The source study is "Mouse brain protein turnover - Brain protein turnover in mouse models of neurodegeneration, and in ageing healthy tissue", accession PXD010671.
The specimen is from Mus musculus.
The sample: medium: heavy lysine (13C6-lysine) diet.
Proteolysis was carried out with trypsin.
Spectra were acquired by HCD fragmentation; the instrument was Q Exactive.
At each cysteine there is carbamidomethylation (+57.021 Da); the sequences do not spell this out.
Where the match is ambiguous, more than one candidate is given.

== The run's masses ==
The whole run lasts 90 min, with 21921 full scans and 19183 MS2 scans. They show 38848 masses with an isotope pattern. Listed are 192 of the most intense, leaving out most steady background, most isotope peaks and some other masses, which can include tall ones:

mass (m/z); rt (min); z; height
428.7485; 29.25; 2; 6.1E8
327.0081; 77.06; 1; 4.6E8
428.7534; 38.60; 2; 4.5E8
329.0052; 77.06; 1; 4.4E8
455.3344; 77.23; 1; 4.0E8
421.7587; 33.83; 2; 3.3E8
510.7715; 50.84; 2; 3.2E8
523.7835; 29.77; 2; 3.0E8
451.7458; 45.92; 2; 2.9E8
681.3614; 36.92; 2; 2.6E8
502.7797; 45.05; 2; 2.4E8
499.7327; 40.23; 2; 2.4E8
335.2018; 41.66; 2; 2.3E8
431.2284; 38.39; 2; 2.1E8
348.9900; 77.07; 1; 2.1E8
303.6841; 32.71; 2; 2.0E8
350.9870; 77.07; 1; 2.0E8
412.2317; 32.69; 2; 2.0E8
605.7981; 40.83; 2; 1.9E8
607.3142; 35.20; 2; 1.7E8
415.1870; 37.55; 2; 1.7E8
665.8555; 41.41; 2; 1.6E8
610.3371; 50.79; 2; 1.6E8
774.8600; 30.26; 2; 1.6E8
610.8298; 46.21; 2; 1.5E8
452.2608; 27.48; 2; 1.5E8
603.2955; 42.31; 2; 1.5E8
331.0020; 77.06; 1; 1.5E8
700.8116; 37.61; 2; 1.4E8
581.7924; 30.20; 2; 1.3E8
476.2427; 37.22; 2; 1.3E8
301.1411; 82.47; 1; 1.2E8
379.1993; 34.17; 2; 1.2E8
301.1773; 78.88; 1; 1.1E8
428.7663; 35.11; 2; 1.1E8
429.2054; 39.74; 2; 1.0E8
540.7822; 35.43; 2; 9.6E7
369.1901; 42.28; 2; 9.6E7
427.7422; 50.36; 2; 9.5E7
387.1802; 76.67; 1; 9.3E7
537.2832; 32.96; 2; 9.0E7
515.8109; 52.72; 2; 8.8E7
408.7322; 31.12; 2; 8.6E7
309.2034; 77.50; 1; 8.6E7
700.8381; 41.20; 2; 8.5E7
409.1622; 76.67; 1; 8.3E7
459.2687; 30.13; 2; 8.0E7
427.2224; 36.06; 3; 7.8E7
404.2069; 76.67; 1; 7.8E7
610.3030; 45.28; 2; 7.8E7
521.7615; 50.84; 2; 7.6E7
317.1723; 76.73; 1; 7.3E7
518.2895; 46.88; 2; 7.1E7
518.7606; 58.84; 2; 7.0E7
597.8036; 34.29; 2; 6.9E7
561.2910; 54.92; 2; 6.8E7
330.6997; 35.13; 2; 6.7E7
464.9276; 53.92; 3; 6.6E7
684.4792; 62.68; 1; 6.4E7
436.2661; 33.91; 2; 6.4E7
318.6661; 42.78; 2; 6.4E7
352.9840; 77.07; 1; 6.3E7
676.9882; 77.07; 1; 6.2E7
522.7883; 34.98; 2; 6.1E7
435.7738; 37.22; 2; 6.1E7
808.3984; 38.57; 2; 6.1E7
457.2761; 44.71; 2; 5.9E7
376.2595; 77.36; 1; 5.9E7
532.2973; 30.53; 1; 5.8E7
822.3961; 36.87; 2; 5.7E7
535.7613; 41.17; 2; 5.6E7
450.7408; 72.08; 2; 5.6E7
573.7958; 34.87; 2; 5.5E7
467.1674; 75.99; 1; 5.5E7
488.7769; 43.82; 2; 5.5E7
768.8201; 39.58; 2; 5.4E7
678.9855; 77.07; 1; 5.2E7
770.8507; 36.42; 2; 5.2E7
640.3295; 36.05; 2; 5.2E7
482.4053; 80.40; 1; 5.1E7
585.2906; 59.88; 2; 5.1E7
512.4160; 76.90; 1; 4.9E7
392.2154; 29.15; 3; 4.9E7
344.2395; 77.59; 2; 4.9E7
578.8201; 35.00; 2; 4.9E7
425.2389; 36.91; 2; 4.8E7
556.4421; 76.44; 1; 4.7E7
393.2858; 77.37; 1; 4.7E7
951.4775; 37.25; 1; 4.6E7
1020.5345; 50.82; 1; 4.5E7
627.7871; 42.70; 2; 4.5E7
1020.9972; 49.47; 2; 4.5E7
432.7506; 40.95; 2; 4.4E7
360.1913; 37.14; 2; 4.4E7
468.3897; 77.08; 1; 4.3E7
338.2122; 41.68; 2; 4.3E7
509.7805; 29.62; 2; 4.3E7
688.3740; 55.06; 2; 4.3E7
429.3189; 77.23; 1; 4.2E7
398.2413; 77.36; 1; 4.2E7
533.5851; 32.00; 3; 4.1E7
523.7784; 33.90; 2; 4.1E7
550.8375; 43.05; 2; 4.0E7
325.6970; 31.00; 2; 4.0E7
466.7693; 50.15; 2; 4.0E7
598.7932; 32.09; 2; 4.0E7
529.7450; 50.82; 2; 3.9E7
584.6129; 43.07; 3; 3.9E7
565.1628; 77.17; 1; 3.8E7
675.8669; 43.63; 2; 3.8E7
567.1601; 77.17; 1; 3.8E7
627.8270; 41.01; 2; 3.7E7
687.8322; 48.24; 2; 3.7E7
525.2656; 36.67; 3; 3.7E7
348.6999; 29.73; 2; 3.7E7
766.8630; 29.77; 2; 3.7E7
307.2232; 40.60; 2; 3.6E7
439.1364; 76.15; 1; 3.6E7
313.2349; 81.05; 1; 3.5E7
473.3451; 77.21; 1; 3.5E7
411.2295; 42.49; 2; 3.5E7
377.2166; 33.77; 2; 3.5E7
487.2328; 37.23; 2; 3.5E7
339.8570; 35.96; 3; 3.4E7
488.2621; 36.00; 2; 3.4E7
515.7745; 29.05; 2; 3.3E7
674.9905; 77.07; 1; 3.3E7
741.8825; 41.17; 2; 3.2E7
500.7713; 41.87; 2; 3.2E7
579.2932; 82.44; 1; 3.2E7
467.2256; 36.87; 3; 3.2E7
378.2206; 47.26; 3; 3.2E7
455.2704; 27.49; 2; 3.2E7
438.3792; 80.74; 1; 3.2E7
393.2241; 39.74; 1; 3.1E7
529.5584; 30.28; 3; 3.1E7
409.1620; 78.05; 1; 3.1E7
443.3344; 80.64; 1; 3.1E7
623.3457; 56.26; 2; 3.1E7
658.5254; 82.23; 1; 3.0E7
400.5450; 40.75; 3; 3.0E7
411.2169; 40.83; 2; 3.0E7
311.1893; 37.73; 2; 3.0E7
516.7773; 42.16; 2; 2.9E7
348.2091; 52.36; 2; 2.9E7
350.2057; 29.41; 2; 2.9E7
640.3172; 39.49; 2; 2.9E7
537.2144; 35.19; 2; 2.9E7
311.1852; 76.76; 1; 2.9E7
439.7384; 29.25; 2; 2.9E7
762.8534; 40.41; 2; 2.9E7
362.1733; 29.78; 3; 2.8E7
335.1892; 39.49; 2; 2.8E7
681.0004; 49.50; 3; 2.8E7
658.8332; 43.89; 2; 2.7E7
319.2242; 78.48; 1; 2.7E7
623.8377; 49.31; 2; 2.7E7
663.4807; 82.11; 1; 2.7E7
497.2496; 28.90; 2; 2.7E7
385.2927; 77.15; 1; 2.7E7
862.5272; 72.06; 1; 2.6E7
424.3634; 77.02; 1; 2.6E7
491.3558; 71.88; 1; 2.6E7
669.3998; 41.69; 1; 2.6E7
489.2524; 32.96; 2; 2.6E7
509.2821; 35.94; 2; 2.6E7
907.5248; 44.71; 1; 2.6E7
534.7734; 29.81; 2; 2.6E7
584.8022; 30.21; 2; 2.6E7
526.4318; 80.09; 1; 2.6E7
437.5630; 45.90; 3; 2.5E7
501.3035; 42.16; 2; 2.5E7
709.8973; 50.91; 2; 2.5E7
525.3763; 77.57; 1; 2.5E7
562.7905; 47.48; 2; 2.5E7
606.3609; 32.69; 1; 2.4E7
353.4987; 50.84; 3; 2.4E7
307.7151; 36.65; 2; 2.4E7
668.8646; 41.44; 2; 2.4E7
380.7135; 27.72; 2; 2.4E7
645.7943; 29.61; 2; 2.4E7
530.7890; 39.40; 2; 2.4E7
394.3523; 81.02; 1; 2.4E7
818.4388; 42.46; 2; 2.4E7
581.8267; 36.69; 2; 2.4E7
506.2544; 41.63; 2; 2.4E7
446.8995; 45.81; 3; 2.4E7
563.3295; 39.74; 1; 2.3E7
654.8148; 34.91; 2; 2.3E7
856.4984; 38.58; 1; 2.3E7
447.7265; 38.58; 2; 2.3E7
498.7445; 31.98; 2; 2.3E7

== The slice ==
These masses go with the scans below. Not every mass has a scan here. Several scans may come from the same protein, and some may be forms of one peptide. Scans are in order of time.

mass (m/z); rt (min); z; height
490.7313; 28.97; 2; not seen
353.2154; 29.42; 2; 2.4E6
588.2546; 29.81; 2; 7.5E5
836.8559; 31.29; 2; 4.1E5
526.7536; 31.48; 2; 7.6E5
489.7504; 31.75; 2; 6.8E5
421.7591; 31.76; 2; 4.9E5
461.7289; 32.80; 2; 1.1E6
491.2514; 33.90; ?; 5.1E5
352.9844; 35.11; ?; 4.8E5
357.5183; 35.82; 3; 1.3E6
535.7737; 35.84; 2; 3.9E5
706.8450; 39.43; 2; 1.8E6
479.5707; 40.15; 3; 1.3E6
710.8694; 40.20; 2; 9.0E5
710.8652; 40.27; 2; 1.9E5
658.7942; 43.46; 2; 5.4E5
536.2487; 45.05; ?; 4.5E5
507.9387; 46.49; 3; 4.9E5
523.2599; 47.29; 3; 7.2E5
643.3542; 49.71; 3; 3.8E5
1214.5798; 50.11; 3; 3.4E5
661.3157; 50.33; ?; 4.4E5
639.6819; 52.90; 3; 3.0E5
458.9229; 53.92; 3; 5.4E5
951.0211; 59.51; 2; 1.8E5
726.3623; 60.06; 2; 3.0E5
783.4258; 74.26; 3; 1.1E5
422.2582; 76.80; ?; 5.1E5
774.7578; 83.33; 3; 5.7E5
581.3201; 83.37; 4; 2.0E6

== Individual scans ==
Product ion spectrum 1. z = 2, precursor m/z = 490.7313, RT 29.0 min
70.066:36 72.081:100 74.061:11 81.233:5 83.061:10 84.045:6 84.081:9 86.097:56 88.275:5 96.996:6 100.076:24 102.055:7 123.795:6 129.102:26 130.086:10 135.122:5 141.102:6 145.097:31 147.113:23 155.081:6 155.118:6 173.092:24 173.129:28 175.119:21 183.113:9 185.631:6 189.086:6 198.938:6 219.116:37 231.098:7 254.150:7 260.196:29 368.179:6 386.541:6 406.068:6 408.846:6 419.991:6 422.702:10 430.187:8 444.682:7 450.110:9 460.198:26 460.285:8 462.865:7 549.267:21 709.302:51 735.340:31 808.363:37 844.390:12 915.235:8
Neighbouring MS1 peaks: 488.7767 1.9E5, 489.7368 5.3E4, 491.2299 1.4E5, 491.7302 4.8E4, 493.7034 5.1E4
Rank 1: ATVCCELK
Estimated probability: 0.99
Also possible: nothing close
Source protein: Elongator complex protein 6 (Elp6, Q8BK75)
Matched peaks: 72.081 -> Imm-V, 74.061 -> Imm-T, 84.045 -> Imm-E-H2O, 84.081 -> Imm-K-NH3, 86.097 -> Imm-L/I, 102.055 -> Imm-E, 129.102 -> y(1)-H2O, 130.086 -> y(1)-NH3, 145.097 -> a(2), 147.113 -> y(1), 155.081 -> b(2)-H2O, 173.092 -> b(2), 254.150 -> b(3)-H2O, 260.196 -> y(2), 450.110 -> internal CCE, 549.267 -> y(4), 709.302 -> y(5), 808.363 -> y(6)

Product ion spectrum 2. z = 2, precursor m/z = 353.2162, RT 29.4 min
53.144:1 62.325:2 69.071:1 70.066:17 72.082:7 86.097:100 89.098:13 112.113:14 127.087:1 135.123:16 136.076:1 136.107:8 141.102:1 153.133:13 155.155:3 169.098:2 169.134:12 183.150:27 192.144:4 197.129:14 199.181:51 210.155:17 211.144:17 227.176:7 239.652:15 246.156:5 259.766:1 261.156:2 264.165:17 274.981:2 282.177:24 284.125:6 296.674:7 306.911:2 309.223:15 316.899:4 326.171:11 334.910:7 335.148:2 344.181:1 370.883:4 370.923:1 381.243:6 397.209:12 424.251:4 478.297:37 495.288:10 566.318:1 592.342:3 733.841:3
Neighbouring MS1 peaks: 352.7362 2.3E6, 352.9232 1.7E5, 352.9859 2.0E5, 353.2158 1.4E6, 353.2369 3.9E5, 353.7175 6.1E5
Rank 1: unidentified

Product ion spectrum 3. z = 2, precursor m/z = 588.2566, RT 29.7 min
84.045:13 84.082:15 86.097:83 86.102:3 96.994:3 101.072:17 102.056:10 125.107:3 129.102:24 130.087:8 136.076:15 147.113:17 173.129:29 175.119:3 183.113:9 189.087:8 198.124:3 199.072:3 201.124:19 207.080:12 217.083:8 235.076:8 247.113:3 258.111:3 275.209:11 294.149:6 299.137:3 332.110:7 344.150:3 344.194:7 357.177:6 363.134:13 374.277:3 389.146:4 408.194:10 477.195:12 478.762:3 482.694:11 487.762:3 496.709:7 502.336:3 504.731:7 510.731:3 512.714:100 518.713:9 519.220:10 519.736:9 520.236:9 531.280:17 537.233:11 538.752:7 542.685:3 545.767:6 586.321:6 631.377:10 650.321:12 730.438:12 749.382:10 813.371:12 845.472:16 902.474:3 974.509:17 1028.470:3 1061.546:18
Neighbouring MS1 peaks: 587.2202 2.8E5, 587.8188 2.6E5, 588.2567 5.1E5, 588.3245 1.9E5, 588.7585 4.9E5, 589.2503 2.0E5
Rank 1: M[+15.9949]SQYLENM[+15.9949]K
Estimated probability: 0.99
Also possible: nothing close
Source protein: NADH-cytochrome b5 reductase 3 (Cyb5r3, Q9DCN2)
Matched peaks: 84.045 -> Imm-E-H2O, 84.082 -> Imm-K-NH3, 86.097 -> Imm-L/I, 101.072 -> Imm-Q, 102.056 -> Imm-E, 129.102 -> y(1)-H2O, 130.087 -> y(1)-NH3, 136.076 -> Imm-Y, 147.113 -> y(1), 207.080 -> a(2), 235.076 -> b(2), 294.149 -> y(2), 299.137 -> b(3)-CH4SO, 344.194 -> y(3)-CH4SO, 357.177 -> internal LEN, 363.134 -> b(3), 408.194 -> y(3), 519.220 -> y(4)-H2O, 537.233 -> y(4), 586.321 -> y(5)-CH4SO, 650.321 -> y(5), 749.382 -> y(6)-CH4SO, 813.371 -> y(6), 1028.470 -> y(8)
Probable co-eluting peptide: LSEDVEQVKK (2+), giving 201.124 -> b(2), 275.209 -> y(2), 374.277 -> y(3), 502.336 -> y(4), 631.377 -> y(5), 845.472 -> y(7), 1061.546 -> y(9)

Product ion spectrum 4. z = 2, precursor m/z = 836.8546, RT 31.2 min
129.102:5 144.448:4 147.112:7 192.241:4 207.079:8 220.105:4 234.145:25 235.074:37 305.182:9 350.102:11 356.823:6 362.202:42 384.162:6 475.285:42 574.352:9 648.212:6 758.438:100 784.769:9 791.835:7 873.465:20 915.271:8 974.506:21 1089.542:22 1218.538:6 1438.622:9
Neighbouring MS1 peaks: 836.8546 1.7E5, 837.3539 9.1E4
Rank 1: M[+15.9949]SDSM[+15.9949]DTDPSVLGASK
Estimated probability: 0.99
Also possible: nothing close
Source protein: Ras-related protein Rab-3B (Rab3b, Q9CZT8)
Matched peaks: 129.102 -> y(1)-H2O, 147.112 -> y(1), 207.079 -> a(2), 234.145 -> y(2), 235.074 -> b(2), 305.182 -> y(3), 350.102 -> b(3), 362.202 -> y(4), 475.285 -> y(5), 574.352 -> y(6), 758.438 -> y(8), 873.465 -> y(9), 915.271 -> b(8), 974.506 -> y(10), 1089.542 -> y(11), 1438.622 -> y(14)

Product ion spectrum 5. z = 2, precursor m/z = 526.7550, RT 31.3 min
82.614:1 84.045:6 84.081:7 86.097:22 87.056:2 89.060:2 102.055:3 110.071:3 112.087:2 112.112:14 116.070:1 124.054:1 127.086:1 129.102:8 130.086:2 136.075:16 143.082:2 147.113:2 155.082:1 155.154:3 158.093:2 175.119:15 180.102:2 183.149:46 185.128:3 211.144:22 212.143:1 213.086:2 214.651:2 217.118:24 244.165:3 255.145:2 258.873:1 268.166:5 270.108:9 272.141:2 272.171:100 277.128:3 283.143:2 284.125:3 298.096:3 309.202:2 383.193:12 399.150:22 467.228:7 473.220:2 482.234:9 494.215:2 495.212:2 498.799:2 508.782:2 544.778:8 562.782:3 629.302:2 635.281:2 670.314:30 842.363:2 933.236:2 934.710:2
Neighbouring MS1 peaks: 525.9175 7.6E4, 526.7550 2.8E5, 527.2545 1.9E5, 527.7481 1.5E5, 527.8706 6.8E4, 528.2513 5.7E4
Rank 1: [+26.0157]-LAGDPGEDPR
Estimated probability: 0.90
Also possible: nothing close
Source protein: Chronophin (Pdxp, P60487)
Matched peaks: 84.045 -> Imm-E-H2O, 86.097 -> Imm-L/I, 102.055 -> Imm-E, 112.087 -> Imm-R-NH3, 112.112 -> a(1), 127.086 -> internal PG-CO, 155.082 -> internal PG, 158.093 -> y(1)-NH3, 175.119 -> y(1), 183.149 -> a(2), 211.144 -> b(2), 213.086 -> internal DP, 255.145 -> y(2)-NH3, 268.166 -> b(3), 270.108 -> internal GDP, 272.171 -> y(2), 284.125 -> internal PGE, 383.193 -> b(4), 399.150 -> internal DPGE, 670.314 -> y(6), 842.363 -> y(8)

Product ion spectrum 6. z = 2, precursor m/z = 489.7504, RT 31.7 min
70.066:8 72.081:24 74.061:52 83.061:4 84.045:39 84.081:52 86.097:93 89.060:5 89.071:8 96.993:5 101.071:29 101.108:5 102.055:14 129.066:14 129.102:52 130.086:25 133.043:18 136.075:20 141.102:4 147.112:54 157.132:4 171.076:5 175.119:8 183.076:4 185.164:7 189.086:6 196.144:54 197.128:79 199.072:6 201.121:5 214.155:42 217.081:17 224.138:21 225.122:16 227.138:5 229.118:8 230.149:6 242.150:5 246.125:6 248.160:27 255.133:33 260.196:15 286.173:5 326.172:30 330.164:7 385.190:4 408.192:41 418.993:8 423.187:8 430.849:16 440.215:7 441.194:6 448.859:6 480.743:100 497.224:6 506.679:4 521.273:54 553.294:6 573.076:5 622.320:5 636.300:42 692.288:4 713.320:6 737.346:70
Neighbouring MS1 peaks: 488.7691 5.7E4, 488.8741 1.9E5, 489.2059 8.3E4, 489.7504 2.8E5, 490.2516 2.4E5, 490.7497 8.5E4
Rank 1: QLTDLCTK
Estimated probability: 0.99
Also possible: nothing close
Source protein: LETM1 domain-containing protein 1 (Letmd1, Q924L1)
Matched peaks: 74.061 -> Imm-T, 84.045 -> Imm-Q-NH3, 84.081 -> Imm-K-NH3, 86.097 -> Imm-L/I, 101.071 -> a(1), 101.108 -> Imm-K, 129.102 -> y(1)-H2O, 130.086 -> y(1)-NH3, 133.043 -> Imm-C(cam), 147.112 -> y(1), 189.086 -> internal TD-CO, 199.072 -> internal TD-H2O, 201.121 -> internal DL-CO, 214.155 -> a(2), 217.081 -> internal TD, 224.138 -> b(2)-H2O, 225.122 -> b(2)-NH3, 229.118 -> internal DL, 230.149 -> y(2)-H2O, 242.150 -> b(2), 248.160 -> y(2), 326.172 -> b(3)-NH3, 330.164 -> internal LTD, 408.192 -> y(3), 440.215 -> b(4)-H2O, 441.194 -> b(4)-NH3, 480.743 -> precursor-H2O²⁺, 521.273 -> y(4), 553.294 -> b(5)-H2O, 636.300 -> y(5), 713.320 -> b(6)-H2O, 737.346 -> y(6)

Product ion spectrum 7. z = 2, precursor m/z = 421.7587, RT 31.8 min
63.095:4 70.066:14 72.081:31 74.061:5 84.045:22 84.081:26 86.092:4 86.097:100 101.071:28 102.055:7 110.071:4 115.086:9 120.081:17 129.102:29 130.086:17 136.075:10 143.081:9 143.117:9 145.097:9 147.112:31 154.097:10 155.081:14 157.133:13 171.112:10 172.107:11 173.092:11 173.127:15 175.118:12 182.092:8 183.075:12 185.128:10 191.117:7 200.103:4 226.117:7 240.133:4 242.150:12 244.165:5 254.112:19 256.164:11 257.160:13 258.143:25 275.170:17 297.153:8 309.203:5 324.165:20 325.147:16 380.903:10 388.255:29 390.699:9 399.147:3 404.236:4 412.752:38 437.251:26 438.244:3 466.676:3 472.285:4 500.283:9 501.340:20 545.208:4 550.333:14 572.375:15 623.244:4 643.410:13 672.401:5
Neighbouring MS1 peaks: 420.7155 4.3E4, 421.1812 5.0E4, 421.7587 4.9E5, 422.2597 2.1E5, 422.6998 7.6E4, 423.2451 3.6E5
Rank 1: QAAAILQK
Estimated probability: 0.99
Also possible: nothing close
Source protein: Putative hydroxypyruvate isomerase (Hyi, Q8R1F5)
Matched peaks: 84.045 -> Imm-Q-NH3, 84.081 -> Imm-K-NH3, 86.097 -> Imm-L/I, 101.071 -> a(1), 115.086 -> internal AA-CO, 129.102 -> y(1)-H2O, 130.086 -> y(1)-NH3, 143.081 -> internal AA, 147.112 -> y(1), 157.133 -> internal AI-CO, 172.107 -> a(2), 182.092 -> b(2)-H2O, 183.075 -> b(2)-NH3, 185.128 -> internal AI, 200.103 -> b(2), 242.150 -> internal LQ, 254.112 -> b(3)-NH3, 256.164 -> internal AAI, 257.160 -> y(2)-H2O, 258.143 -> y(2)-NH3, 275.170 -> y(2), 324.165 -> b(4)-H2O, 325.147 -> b(4)-NH3, 388.255 -> y(3), 412.752 -> precursor-H2O²⁺, 437.251 -> b(5)-H2O, 501.340 -> y(4), 550.333 -> b(6)-H2O, 572.375 -> y(5), 643.410 -> y(6)

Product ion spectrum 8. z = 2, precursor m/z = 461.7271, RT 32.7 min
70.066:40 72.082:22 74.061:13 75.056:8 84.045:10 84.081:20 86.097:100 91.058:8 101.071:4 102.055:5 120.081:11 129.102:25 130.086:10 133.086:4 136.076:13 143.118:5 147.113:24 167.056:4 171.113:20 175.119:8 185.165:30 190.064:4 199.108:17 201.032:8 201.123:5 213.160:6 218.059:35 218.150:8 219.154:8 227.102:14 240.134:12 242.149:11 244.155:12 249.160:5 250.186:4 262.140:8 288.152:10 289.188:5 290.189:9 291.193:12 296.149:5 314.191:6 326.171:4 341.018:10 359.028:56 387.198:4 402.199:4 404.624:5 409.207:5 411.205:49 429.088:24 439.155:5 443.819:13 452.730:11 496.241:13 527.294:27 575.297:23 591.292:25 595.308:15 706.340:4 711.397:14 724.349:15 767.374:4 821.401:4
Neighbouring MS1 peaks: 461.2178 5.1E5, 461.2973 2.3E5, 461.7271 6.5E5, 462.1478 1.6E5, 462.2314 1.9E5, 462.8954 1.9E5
Rank 1: TPEVSFDK
Estimated probability: 0.99
Also possible: nothing close
Source protein: Complex I intermediate-associated protein 30, mitochondrial (Ndufaf1, Q9CWX2)
Matched peaks: 70.066 -> Imm-P, 72.082 -> Imm-V, 74.061 -> a(1), 84.045 -> Imm-E-H2O, 84.081 -> Imm-K-NH3, 102.055 -> Imm-E, 120.081 -> Imm-F, 129.102 -> y(1)-H2O, 130.086 -> y(1)-NH3, 147.113 -> y(1), 171.113 -> a(2), 199.108 -> b(2), 262.140 -> y(2), 326.171 -> internal PEV, 402.199 -> y(7)-H2O²⁺, 409.207 -> y(3), 411.205 -> y(7)²⁺, 496.241 -> y(4), 595.308 -> y(5), 706.340 -> y(6)-H2O, 724.349 -> y(6), 821.401 -> y(7)

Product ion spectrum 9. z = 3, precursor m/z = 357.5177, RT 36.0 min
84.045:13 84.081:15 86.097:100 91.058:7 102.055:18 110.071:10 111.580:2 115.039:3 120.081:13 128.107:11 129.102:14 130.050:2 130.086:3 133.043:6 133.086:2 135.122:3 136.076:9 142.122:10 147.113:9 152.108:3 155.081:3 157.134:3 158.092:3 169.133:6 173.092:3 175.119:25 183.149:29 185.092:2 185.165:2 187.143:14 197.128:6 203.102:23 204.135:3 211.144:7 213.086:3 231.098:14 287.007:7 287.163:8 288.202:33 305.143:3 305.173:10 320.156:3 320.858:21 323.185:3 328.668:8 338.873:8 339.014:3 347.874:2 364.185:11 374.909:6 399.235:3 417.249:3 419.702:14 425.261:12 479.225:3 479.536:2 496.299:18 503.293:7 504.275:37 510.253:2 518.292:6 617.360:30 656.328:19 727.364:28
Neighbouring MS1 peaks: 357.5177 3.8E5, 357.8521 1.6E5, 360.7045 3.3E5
Rank 1: LTEACAHLR
Estimated probability: 0.99
Also possible: nothing close
Source protein: Chronophin (Pdxp, P60487)
Matched peaks: 84.045 -> Imm-E-H2O, 86.097 -> Imm-L/I, 102.055 -> Imm-E, 110.071 -> Imm-H, 133.043 -> Imm-C(cam), 158.092 -> y(1)-NH3, 175.119 -> y(1), 187.143 -> a(2), 197.128 -> b(2)-H2O, 203.102 -> internal TE-CO, 213.086 -> internal TE-H2O, 231.098 -> internal TE, 288.202 -> y(2), 320.156 -> y(5)-NH3²⁺, 328.668 -> y(5)²⁺, 364.185 -> y(6)²⁺, 419.702 -> y(7)-H2O²⁺, 425.261 -> y(3), 479.225 -> y(8)²⁺, 496.299 -> y(4), 656.328 -> y(5), 727.364 -> y(6)

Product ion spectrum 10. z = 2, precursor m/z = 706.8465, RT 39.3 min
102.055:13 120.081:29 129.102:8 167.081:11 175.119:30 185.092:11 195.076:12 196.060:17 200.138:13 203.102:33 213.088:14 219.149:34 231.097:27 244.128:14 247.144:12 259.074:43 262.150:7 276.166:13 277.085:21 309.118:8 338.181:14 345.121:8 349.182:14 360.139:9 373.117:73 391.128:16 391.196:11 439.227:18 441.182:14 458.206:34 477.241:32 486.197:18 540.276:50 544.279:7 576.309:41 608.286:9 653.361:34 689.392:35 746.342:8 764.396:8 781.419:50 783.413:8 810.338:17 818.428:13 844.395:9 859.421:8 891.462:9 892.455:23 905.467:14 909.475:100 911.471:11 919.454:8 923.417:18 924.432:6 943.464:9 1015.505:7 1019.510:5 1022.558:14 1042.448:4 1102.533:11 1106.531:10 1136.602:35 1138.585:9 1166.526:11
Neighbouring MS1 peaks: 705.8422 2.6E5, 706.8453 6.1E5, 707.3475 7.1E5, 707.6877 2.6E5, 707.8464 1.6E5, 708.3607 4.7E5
Rank 1: EM[+15.9949]NIQQLTTYR
Estimated probability: 0.99
Also possible: nothing close
Source protein: Calretinin (Calb2, Q08331)
Matched peaks: 102.055 -> a(1), 175.119 -> y(1), 185.092 -> internal TT-H2O, 203.102 -> internal TT, 213.088 -> b(2)-CH4SO, 259.074 -> b(2)-H2O, 277.085 -> b(2), 338.181 -> y(2), 373.117 -> b(3)-H2O, 391.128 -> b(3), 439.227 -> y(3), 486.197 -> b(4)-H2O, 540.276 -> y(4), 653.361 -> y(5), 764.396 -> y(6)-NH3, 781.419 -> y(6), 891.462 -> y(7)-H2O, 892.455 -> y(7)-NH3, 909.475 -> y(7), 1022.558 -> y(8), 1136.602 -> y(9)

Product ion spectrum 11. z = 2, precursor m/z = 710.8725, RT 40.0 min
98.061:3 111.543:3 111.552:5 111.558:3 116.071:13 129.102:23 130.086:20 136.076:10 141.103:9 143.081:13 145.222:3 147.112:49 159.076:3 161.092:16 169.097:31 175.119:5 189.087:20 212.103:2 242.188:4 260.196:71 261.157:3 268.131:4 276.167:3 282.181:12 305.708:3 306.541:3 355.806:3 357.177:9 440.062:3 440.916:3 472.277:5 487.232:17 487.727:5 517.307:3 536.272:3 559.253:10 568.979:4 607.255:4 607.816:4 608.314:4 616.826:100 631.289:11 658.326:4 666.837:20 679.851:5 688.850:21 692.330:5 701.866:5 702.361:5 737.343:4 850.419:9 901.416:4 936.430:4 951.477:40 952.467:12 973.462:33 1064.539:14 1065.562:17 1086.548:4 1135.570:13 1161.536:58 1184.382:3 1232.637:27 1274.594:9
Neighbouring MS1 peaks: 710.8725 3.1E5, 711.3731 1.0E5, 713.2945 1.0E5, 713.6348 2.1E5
Rank 1: STPAITLENPDIK plus a sodium ion in place of a proton (+21.982 Da), site not determined
Estimated probability: 0.90
Also possible: nothing close
Source protein: NADH-cytochrome b5 reductase 3 (Cyb5r3, Q9DCN2)
Matched peaks: 129.102 -> y(1)-H2O, 130.086 -> y(1)-NH3, 141.103 -> internal PA-CO, 147.112 -> y(1), 161.092 -> a(2), 169.097 -> internal PA, 189.087 -> b(2), 212.103 -> internal NP, 260.196 -> y(2), 268.131 -> b(3)-H2O, 282.181 -> internal PAI, 357.177 -> b(4), 472.277 -> y(4), 607.816 -> y(11)-H2O²⁺, 608.314 -> y(11)-NH3²⁺, 616.826 -> y(11)²⁺, 701.866 -> precursor-H2O²⁺, 702.361 -> precursor-NH3²⁺, 737.343 -> y(6), 850.419 -> y(7), 951.477 -> y(8), 1161.536 -> b(11), 1232.637 -> y(11)

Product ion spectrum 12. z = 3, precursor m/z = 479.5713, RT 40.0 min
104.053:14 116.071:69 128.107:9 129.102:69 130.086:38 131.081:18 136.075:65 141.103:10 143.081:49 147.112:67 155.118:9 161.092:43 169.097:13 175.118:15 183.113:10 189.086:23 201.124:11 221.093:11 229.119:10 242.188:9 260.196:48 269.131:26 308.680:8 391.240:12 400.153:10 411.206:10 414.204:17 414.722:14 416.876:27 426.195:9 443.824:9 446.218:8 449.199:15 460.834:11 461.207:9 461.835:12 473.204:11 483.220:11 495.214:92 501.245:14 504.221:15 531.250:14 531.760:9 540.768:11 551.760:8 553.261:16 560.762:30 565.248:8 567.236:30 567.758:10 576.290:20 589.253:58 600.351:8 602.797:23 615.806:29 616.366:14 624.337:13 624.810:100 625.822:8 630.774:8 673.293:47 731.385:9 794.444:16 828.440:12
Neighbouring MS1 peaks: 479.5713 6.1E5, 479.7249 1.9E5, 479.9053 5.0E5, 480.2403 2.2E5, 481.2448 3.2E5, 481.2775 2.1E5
Rank 1: unknown

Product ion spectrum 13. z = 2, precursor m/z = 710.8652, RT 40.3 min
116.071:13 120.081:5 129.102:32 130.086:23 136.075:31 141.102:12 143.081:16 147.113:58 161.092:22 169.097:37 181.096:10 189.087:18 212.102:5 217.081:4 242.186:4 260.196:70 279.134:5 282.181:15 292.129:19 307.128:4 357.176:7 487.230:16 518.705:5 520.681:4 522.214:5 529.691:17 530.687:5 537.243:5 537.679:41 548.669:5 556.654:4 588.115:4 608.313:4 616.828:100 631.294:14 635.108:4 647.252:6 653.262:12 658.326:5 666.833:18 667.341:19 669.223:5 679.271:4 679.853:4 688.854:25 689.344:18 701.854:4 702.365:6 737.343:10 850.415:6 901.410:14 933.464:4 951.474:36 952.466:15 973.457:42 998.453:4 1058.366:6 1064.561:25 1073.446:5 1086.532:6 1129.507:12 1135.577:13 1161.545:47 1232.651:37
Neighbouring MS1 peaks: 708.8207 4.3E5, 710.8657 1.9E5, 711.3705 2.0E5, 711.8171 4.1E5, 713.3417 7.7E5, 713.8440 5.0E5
The same precursor as scan 11 and at about the same time. A modification may sit on another residue here, which would move the fragments between the two sites. The peaks in common include that scan's b(11), y(1), y(2), y(6), y(7), y(8), y(11) and y(11)²⁺.
Rank 1: STPAITLENPDIK with a sodium ion in place of a proton (+21.982 Da); the site is not settled
Estimated probability: 0.90
Also possible: nothing close
Source protein: NADH-cytochrome b5 reductase 3 (Cyb5r3, Q9DCN2)
Matched peaks: 129.102 -> y(1)-H2O, 130.086 -> y(1)-NH3, 141.102 -> internal PA-CO, 147.113 -> y(1), 161.092 -> a(2), 169.097 -> internal PA, 189.087 -> b(2), 212.102 -> internal NP, 242.186 -> y(2)-H2O, 260.196 -> y(2), 282.181 -> internal PAI, 357.176 -> b(4), 616.828 -> y(11)²⁺, 667.341 -> y(12)²⁺, 701.854 -> precursor-H2O²⁺, 702.365 -> precursor-NH3²⁺, 737.343 -> y(6), 850.415 -> y(7), 933.464 -> y(8)-H2O, 951.474 -> y(8), 1064.561 -> y(9), 1161.545 -> b(11), 1232.651 -> y(11)

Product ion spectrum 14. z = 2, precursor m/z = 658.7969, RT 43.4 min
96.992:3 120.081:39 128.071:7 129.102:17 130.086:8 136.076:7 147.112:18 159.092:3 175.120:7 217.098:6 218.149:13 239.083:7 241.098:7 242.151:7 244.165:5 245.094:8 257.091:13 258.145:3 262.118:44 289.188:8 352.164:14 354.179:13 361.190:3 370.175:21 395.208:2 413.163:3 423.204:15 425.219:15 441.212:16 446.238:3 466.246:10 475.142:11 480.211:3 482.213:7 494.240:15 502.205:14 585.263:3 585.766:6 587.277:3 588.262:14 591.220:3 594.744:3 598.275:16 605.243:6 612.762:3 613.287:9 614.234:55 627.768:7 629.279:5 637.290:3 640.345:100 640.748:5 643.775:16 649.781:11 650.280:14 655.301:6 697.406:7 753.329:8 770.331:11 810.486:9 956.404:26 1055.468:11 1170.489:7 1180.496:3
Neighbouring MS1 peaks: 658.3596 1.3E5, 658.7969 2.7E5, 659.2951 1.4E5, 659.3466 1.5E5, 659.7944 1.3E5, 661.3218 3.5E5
Rank 1: FNVWDTAGQEK + a sodium ion in place of a proton (+21.982 Da) (site open)
Estimated probability: 0.90
Also possible: nothing close
Source protein: GTP-binding nuclear protein Ran (Ran, P62827) (or a close relative)
Matched peaks: 120.081 -> Imm-F, 129.102 -> y(1)-H2O, 130.086 -> y(1)-NH3, 147.112 -> y(1), 159.092 -> Imm-W, 245.094 -> b(2)-NH3, 262.118 -> b(2), 361.190 -> b(3), 585.263 -> y(10)²⁺, 637.290 -> y(6)-H2O, 649.781 -> precursor-H2O²⁺, 650.280 -> precursor-NH3²⁺, 655.301 -> y(6), 770.331 -> y(7), 956.404 -> y(8), 1055.468 -> y(9), 1170.489 -> b(10)

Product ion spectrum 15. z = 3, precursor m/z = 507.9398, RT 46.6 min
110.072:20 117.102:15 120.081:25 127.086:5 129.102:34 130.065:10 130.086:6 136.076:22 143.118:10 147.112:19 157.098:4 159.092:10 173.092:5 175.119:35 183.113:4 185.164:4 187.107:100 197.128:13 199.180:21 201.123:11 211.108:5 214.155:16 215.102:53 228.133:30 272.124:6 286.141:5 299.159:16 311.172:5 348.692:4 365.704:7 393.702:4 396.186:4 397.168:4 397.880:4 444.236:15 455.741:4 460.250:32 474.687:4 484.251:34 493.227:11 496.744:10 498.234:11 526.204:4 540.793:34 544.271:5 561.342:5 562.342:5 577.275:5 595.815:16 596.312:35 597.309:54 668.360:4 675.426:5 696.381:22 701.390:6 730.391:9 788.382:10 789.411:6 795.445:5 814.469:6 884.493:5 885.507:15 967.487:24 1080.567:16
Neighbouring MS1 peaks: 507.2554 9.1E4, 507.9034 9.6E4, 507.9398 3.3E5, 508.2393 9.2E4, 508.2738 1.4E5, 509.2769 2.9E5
Rank 1: DVVQLGDVVHGVER
Estimated probability: 0.99
Also possible: nothing close
Source protein: NAD-dependent protein deacetylase sirtuin-3 (Sirt3, Q8R104)
Matched peaks: 110.072 -> Imm-H, 129.102 -> internal GV-CO, 157.098 -> internal GV, 175.119 -> y(1), 187.107 -> a(2), 215.102 -> b(2), 228.133 -> internal VQ, 272.124 -> internal GDV, 286.141 -> internal LGD, 299.159 -> y(5)²⁺, 348.692 -> y(6)²⁺, 455.741 -> y(8)²⁺, 460.250 -> y(4), 484.251 -> y(9)²⁺, 540.793 -> y(10)²⁺, 595.815 -> y(11)-H2O²⁺, 596.312 -> y(11)-NH3²⁺, 597.309 -> y(5), 696.381 -> y(6), 795.445 -> y(7), 967.487 -> y(9), 1080.567 -> y(10)

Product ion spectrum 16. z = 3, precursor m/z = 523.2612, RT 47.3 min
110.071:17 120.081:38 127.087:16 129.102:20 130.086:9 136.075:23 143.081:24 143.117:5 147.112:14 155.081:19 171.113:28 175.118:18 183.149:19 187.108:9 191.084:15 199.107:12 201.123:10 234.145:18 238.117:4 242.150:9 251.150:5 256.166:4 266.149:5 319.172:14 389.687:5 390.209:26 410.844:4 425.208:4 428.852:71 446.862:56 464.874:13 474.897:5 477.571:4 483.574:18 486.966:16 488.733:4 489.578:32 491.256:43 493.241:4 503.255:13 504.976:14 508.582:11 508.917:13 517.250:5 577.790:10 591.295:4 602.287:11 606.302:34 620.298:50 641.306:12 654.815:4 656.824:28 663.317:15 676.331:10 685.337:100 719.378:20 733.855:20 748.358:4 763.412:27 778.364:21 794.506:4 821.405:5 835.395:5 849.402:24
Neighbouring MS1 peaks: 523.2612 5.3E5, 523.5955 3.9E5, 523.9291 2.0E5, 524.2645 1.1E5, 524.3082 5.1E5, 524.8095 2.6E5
Rank 1: no confident match

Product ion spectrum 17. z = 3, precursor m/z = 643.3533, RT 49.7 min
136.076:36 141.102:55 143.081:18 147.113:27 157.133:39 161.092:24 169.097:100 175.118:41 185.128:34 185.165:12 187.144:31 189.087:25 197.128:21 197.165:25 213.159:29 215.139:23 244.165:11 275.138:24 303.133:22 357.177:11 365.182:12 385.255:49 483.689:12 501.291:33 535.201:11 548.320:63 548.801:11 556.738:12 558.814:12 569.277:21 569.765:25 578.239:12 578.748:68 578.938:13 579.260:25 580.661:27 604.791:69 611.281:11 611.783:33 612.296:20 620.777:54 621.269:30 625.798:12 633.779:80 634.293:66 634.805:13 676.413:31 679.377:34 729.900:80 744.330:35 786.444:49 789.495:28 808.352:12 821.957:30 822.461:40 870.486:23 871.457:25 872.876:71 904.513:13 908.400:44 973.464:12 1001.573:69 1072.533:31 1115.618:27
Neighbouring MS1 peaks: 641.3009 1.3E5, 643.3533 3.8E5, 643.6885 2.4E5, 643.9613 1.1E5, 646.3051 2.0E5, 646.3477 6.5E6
Compared with scan 11, the neutral mass is about 507.31 Da heavier. Shared peaks include that scan's b(2) and b(4). Shifted by that mass, divided by the ion's charge: scan 11's y(11)²⁺ to 870.486 (y(15)²⁺ here).
Rank 1: STPAITLENPDIKYPLR
Estimated probability: 0.99
Also possible: nothing close
Source protein: NADH-cytochrome b5 reductase 3 (Cyb5r3, Q9DCN2)
Matched peaks: 136.076 -> Imm-Y, 161.092 -> a(2), 175.118 -> y(1), 189.087 -> b(2), 357.177 -> b(4), 385.255 -> y(3), 501.291 -> y(8)²⁺, 548.320 -> y(4), 580.661 -> y(15)³⁺, 676.413 -> y(5), 679.377 -> y(11)²⁺, 729.900 -> y(12)²⁺, 786.444 -> y(13)²⁺, 789.495 -> y(6), 821.957 -> y(14)²⁺, 822.461 -> y(14)²⁺ isotope, 870.486 -> y(15)²⁺, 904.513 -> y(7), 1001.573 -> y(8), 1115.618 -> y(9)

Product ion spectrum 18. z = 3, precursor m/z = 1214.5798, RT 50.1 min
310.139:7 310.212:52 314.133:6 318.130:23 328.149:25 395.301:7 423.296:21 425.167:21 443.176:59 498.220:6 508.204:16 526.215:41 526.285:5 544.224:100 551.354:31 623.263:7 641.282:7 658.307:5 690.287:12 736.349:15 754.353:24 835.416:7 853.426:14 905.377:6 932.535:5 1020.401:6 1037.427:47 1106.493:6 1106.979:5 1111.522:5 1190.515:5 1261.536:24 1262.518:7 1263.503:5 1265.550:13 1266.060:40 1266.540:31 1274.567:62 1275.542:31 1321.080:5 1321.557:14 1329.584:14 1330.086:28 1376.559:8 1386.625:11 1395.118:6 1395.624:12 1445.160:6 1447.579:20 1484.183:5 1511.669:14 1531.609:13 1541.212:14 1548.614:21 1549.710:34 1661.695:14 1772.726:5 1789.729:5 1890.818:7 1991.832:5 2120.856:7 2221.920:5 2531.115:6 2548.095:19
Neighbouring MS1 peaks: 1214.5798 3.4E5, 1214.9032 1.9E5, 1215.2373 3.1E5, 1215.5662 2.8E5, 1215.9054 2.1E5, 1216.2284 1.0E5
Rank 1: [+26.0157]-EATDTPIVIQPASATETTQLTADSHPSYHTDGFN
Estimated probability: 0.90
Also possible: nothing close
Source protein: DnaJ homolog subfamily C member 5 (Dnajc5, P60904)
Matched peaks: 310.139 -> b(3)-H2O, 310.212 -> internal PIV, 314.133 -> internal DTP, 318.130 -> internal TDT, 328.149 -> b(3), 423.296 -> internal PIVI, 425.167 -> b(4)-H2O, 443.176 -> b(4), 526.215 -> b(5)-H2O, 544.224 -> b(5), 551.354 -> internal PIVIQ, 623.263 -> b(6)-H2O, 641.282 -> b(6), 690.287 -> y(6), 736.349 -> b(7)-H2O, 754.353 -> b(7), 835.416 -> b(8)-H2O, 853.426 -> b(8), 1020.401 -> y(9)-NH3, 1037.427 -> y(9), 1190.515 -> y(22)²⁺, 1261.536 -> y(11), 1265.550 -> y(24)-H2O²⁺, 1266.060 -> y(24)-NH3²⁺, 1274.567 -> y(24)²⁺, 1329.584 -> y(25)-H2O²⁺, 1330.086 -> y(25)-NH3²⁺, 1376.559 -> y(12), 1386.625 -> y(26)-NH3²⁺, 1395.118 -> y(26)²⁺, 1395.624 -> y(26)²⁺ isotope, 1447.579 -> y(13), 1531.609 -> y(14)-NH3, 1541.212 -> y(29)-NH3²⁺, 1548.614 -> y(14), 1549.710 -> y(29)²⁺, 1661.695 -> y(15), 1772.726 -> y(16)-NH3, 1890.818 -> y(17), 2221.920 -> y(20), 2531.115 -> y(24)-NH3, 2548.095 -> y(24)

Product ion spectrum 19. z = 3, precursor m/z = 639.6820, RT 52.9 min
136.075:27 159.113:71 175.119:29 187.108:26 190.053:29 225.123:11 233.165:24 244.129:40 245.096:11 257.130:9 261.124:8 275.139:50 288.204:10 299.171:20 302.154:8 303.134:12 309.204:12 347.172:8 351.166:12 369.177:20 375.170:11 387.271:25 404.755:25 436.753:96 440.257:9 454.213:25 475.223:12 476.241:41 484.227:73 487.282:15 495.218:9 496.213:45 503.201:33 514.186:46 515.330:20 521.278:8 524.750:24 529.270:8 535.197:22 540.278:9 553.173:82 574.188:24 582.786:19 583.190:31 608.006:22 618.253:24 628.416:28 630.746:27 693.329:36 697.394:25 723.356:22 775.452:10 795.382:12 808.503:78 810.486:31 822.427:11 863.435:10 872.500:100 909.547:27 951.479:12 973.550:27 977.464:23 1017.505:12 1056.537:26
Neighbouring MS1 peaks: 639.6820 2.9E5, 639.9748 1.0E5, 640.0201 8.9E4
Rank 1: SVGMIAGGTGITPM[+15.9949]LQVIR
Estimated probability: 0.99
Also possible: nothing close
Source protein: NADH-cytochrome b5 reductase 3 (Cyb5r3, Q9DCN2)
Matched peaks: 159.113 -> a(2), 175.119 -> y(1), 187.108 -> b(2), 244.129 -> b(3), 288.204 -> y(2), 299.171 -> internal IAGG, 302.154 -> internal GMI, 375.170 -> b(4), 387.271 -> y(3), 404.755 -> y(7)-CH4SO²⁺, 436.753 -> y(7)²⁺, 487.282 -> y(8)²⁺, 515.330 -> y(4), 628.416 -> y(5), 775.452 -> y(6), 808.503 -> y(7)-CH4SO, 872.500 -> y(7), 909.547 -> y(8)-CH4SO, 973.550 -> y(8)

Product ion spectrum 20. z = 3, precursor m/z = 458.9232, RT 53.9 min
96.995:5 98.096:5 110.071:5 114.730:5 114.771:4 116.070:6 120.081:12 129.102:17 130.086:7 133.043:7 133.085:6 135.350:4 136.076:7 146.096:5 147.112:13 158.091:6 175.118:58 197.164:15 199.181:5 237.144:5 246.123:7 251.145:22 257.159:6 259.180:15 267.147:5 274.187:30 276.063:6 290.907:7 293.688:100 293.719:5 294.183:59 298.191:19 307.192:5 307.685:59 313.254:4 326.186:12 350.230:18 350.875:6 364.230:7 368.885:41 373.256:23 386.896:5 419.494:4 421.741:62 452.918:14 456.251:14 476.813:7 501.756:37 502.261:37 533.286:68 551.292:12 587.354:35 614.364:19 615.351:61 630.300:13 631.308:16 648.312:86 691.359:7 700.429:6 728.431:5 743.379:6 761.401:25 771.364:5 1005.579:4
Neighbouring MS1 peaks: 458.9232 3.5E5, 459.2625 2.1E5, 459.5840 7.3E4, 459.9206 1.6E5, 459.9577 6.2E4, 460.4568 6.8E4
Rank 1: unknown

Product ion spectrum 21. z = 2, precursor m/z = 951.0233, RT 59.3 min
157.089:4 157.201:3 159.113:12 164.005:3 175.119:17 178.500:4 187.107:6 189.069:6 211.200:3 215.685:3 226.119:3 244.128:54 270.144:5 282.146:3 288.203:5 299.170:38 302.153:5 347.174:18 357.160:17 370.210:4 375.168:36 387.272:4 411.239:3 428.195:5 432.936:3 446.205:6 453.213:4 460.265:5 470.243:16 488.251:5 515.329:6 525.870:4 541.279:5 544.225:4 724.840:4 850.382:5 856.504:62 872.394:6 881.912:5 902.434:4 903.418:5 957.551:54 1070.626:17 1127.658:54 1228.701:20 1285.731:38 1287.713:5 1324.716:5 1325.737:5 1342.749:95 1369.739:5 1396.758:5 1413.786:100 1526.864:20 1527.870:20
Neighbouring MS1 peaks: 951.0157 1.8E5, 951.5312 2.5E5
Compared with scan 19, this peptide measures about 15.99 Da lighter. Shared peaks include that scan's b(2), b(3), b(4), y(1), y(2), y(3) and y(4). Shifted by that mass: scan 19's y(7) to 856.504, y(8) to 957.551.
Rank 1: SVGMIAGGTGITPMLQVIR
Estimated probability: 0.99
Also possible: nothing close
Source protein: NADH-cytochrome b5 reductase 3 (Cyb5r3, Q9DCN2)
Matched peaks: 159.113 -> a(2), 175.119 -> y(1), 187.107 -> b(2), 189.069 -> internal GM, 226.119 -> b(3)-H2O, 244.128 -> b(3), 288.203 -> y(2), 299.170 -> internal IAGG, 302.153 -> internal GMI, 347.174 -> a(4), 357.160 -> b(4)-H2O, 375.168 -> b(4), 387.272 -> y(3), 470.243 -> b(5)-H2O, 488.251 -> b(5), 515.329 -> y(4), 541.279 -> b(6)-H2O, 856.504 -> y(7), 957.551 -> y(8), 1070.626 -> y(9), 1127.658 -> y(10), 1228.701 -> y(11), 1285.731 -> y(12), 1325.737 -> y(13)-NH3, 1342.749 -> y(13), 1396.758 -> y(14)-NH3, 1413.786 -> y(14), 1526.864 -> y(15), 1527.870 -> y(15) isotope

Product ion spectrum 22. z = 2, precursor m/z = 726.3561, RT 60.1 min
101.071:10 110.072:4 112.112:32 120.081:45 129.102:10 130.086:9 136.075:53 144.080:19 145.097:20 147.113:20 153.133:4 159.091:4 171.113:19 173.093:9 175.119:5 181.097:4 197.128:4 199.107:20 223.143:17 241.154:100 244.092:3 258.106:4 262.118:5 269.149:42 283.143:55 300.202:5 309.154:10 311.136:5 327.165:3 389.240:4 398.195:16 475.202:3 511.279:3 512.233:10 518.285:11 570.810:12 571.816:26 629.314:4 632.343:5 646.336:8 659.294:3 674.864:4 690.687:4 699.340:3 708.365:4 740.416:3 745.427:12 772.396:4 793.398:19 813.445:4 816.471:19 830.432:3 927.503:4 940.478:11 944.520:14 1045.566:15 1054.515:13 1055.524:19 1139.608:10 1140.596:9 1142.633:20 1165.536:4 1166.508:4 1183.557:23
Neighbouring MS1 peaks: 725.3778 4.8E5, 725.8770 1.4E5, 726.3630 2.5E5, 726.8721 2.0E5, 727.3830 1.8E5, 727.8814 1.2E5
Rank 1: [+26.0157]-ELENFFQELEK
Estimated probability: 0.90
Also possible: nothing close
Source protein: Calretinin (Calb2, Q08331)
Matched peaks: 101.071 -> Imm-Q, 120.081 -> Imm-F, 129.102 -> y(1)-H2O, 130.086 -> y(1)-NH3, 147.113 -> y(1), 241.154 -> a(2), 269.149 -> b(2), 389.240 -> y(3), 398.195 -> b(3), 512.233 -> b(4), 518.285 -> y(4), 629.314 -> y(5)-NH3, 646.336 -> y(5), 659.294 -> b(5), 793.398 -> y(6), 940.478 -> y(7), 1054.515 -> y(8), 1165.536 -> y(9)-H2O, 1183.557 -> y(9)

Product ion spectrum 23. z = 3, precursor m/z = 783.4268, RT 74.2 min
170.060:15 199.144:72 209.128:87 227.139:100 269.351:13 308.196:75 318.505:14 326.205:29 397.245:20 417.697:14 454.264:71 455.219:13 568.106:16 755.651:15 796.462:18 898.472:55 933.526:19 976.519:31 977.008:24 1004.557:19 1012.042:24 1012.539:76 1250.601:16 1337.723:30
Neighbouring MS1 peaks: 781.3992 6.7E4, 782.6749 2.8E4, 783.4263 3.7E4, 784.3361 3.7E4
Rank 1: [+26.0157]-ISVAGVTSGNVGYLAHAIHQVTK
Estimated probability: 0.40
Also possible: nothing close
Source protein: Aspartate aminotransferase, mitochondrial (Got2, P05202), if the peptide is right
Matched peaks: 199.144 -> a(2), 209.128 -> b(2)-H2O, 227.139 -> b(2), 308.196 -> b(3)-H2O, 326.205 -> b(3), 397.245 -> b(4), 454.264 -> b(5), 796.462 -> y(7), 898.472 -> y(17)²⁺, 933.526 -> y(8), 976.519 -> y(19)²⁺, 1004.557 -> y(9), 1012.042 -> y(20)²⁺, 1337.723 -> y(12)

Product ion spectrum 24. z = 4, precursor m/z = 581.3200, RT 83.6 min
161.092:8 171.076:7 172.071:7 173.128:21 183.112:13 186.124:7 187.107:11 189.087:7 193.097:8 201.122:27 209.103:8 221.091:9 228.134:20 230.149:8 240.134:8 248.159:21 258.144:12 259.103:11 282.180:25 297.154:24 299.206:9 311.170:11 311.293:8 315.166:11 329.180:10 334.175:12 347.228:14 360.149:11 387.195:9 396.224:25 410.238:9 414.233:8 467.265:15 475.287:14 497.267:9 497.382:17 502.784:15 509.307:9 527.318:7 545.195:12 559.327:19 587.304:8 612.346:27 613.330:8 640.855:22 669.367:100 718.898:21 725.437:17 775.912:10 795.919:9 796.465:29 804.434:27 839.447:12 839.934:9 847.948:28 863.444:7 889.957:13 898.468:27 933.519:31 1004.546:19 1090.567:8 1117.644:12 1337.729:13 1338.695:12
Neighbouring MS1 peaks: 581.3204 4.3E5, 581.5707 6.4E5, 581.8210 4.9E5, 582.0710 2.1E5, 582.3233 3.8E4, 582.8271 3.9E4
Rank 1: ISVAGVTSGNVGYLAHAIHQVTK
Estimated probability: 0.99
Also possible: nothing close
Source protein: Aspartate aminotransferase, mitochondrial (Got2, P05202)
Matched peaks: 161.092 -> internal TS-CO, 171.076 -> internal TS-H2O, 172.071 -> internal GN, 173.128 -> a(2), 183.112 -> b(2)-H2O, 187.107 -> internal SV, 189.087 -> internal TS, 193.097 -> internal GY-CO, 201.122 -> b(2), 209.103 -> internal AH, 221.091 -> internal GY, 228.134 -> internal QV, 230.149 -> y(2)-H2O, 240.134 -> internal SVA-H2O, 248.159 -> y(2), 258.144 -> internal SVA, 259.103 -> internal SGN, 282.180 -> b(3)-H2O, 311.170 -> internal QVT-H2O, 315.166 -> internal SVAG, 329.180 -> internal QVT, 334.175 -> internal GYL, 347.228 -> y(3), 360.149 -> internal TSGN, 410.238 -> b(5)-H2O, 467.265 -> y(8)²⁺, 475.287 -> y(4), 502.784 -> y(9)²⁺, 509.307 -> b(6)-H2O, 527.318 -> b(6), 559.327 -> y(10)²⁺, 612.346 -> y(5), 640.855 -> y(11)²⁺, 669.367 -> y(12)²⁺, 718.898 -> y(13)²⁺, 725.437 -> y(6), 775.912 -> y(14)²⁺, 795.919 -> y(15)-NH3²⁺, 796.465 -> y(7), 804.434 -> y(15)²⁺, 839.447 -> y(16)-NH3²⁺, 847.948 -> y(16)²⁺, 889.957 -> y(17)-NH3²⁺, 898.468 -> y(17)²⁺, 933.519 -> y(8), 1004.546 -> y(9), 1117.644 -> y(10), 1337.729 -> y(12)

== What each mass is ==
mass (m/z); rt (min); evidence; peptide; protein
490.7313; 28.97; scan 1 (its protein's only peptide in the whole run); ATVCCELK; Elp6 (rests on one peptide)
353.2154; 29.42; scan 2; unlabelled; -
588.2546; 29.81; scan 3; M[+15.9949]SQYLENM[+15.9949]K; Cyb5r3
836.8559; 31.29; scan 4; M[+15.9949]SDSM[+15.9949]DTDPSVLGASK; Rab3b
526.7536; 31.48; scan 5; [+26.0157]-LAGDPGEDPR; Pdxp
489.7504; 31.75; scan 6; QLTDLCTK; Letmd1
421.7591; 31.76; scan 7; QAAAILQK; Hyi
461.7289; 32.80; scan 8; TPEVSFDK; Ndufaf1
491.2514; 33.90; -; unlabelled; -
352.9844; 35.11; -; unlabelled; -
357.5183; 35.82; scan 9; LTEACAHLR; Pdxp
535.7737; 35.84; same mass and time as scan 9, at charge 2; LTEACAHLR; Pdxp
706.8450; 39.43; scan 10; EM[+15.9949]NIQQLTTYR; Calb2
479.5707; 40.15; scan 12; unlabelled; -
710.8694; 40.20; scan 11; STPAITLENPDIK + a sodium ion in place of a proton (+21.982 Da) (site open); Cyb5r3
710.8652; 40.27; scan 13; STPAITLENPDIK and a sodium ion in place of a proton (+21.982 Da), position not fixed by the fragments; Cyb5r3
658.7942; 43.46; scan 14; FNVWDTAGQEK, carrying a sodium ion in place of a proton (+21.982 Da) at an undetermined site; Ran (or a close relative)
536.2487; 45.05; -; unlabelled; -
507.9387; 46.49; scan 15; DVVQLGDVVHGVER; Sirt3
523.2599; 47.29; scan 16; unlabelled; -
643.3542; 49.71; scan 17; STPAITLENPDIKYPLR; Cyb5r3
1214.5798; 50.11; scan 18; [+26.0157]-EATDTPIVIQPASATETTQLTADSHPSYHTDGFN; Dnajc5
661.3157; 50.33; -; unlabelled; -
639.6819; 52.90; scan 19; SVGMIAGGTGITPM[+15.9949]LQVIR; Cyb5r3
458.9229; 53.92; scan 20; unlabelled; -
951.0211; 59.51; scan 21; SVGMIAGGTGITPMLQVIR; Cyb5r3
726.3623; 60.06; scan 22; [+26.0157]-ELENFFQELEK; Calb2
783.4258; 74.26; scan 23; [+26.0157]-ISVAGVTSGNVGYLAHAIHQVTK (only a guess); Got2, if the peptide is right
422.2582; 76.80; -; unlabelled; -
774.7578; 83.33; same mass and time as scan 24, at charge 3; ISVAGVTSGNVGYLAHAIHQVTK; Got2
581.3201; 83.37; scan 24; ISVAGVTSGNVGYLAHAIHQVTK; Got2

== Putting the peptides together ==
- Scans 3, 11, 13, 17, 19 and 21: 4 peptides of NADH-cytochrome b5 reductase 3 (Cyb5r3, Q9DCN2). These scans cover residues 30-46, 127-135 and 174-192 of its 301 residues.
- Scans 5 and 9: 2 peptides of Chronophin (Pdxp, P60487). These scans cover residues 129-138 and 155-163 of its 292 residues.
- Scans 10 and 22: 2 peptides of Calretinin (Calb2, Q08331). These scans cover residues 40-50 and 234-244 of its 271 residues.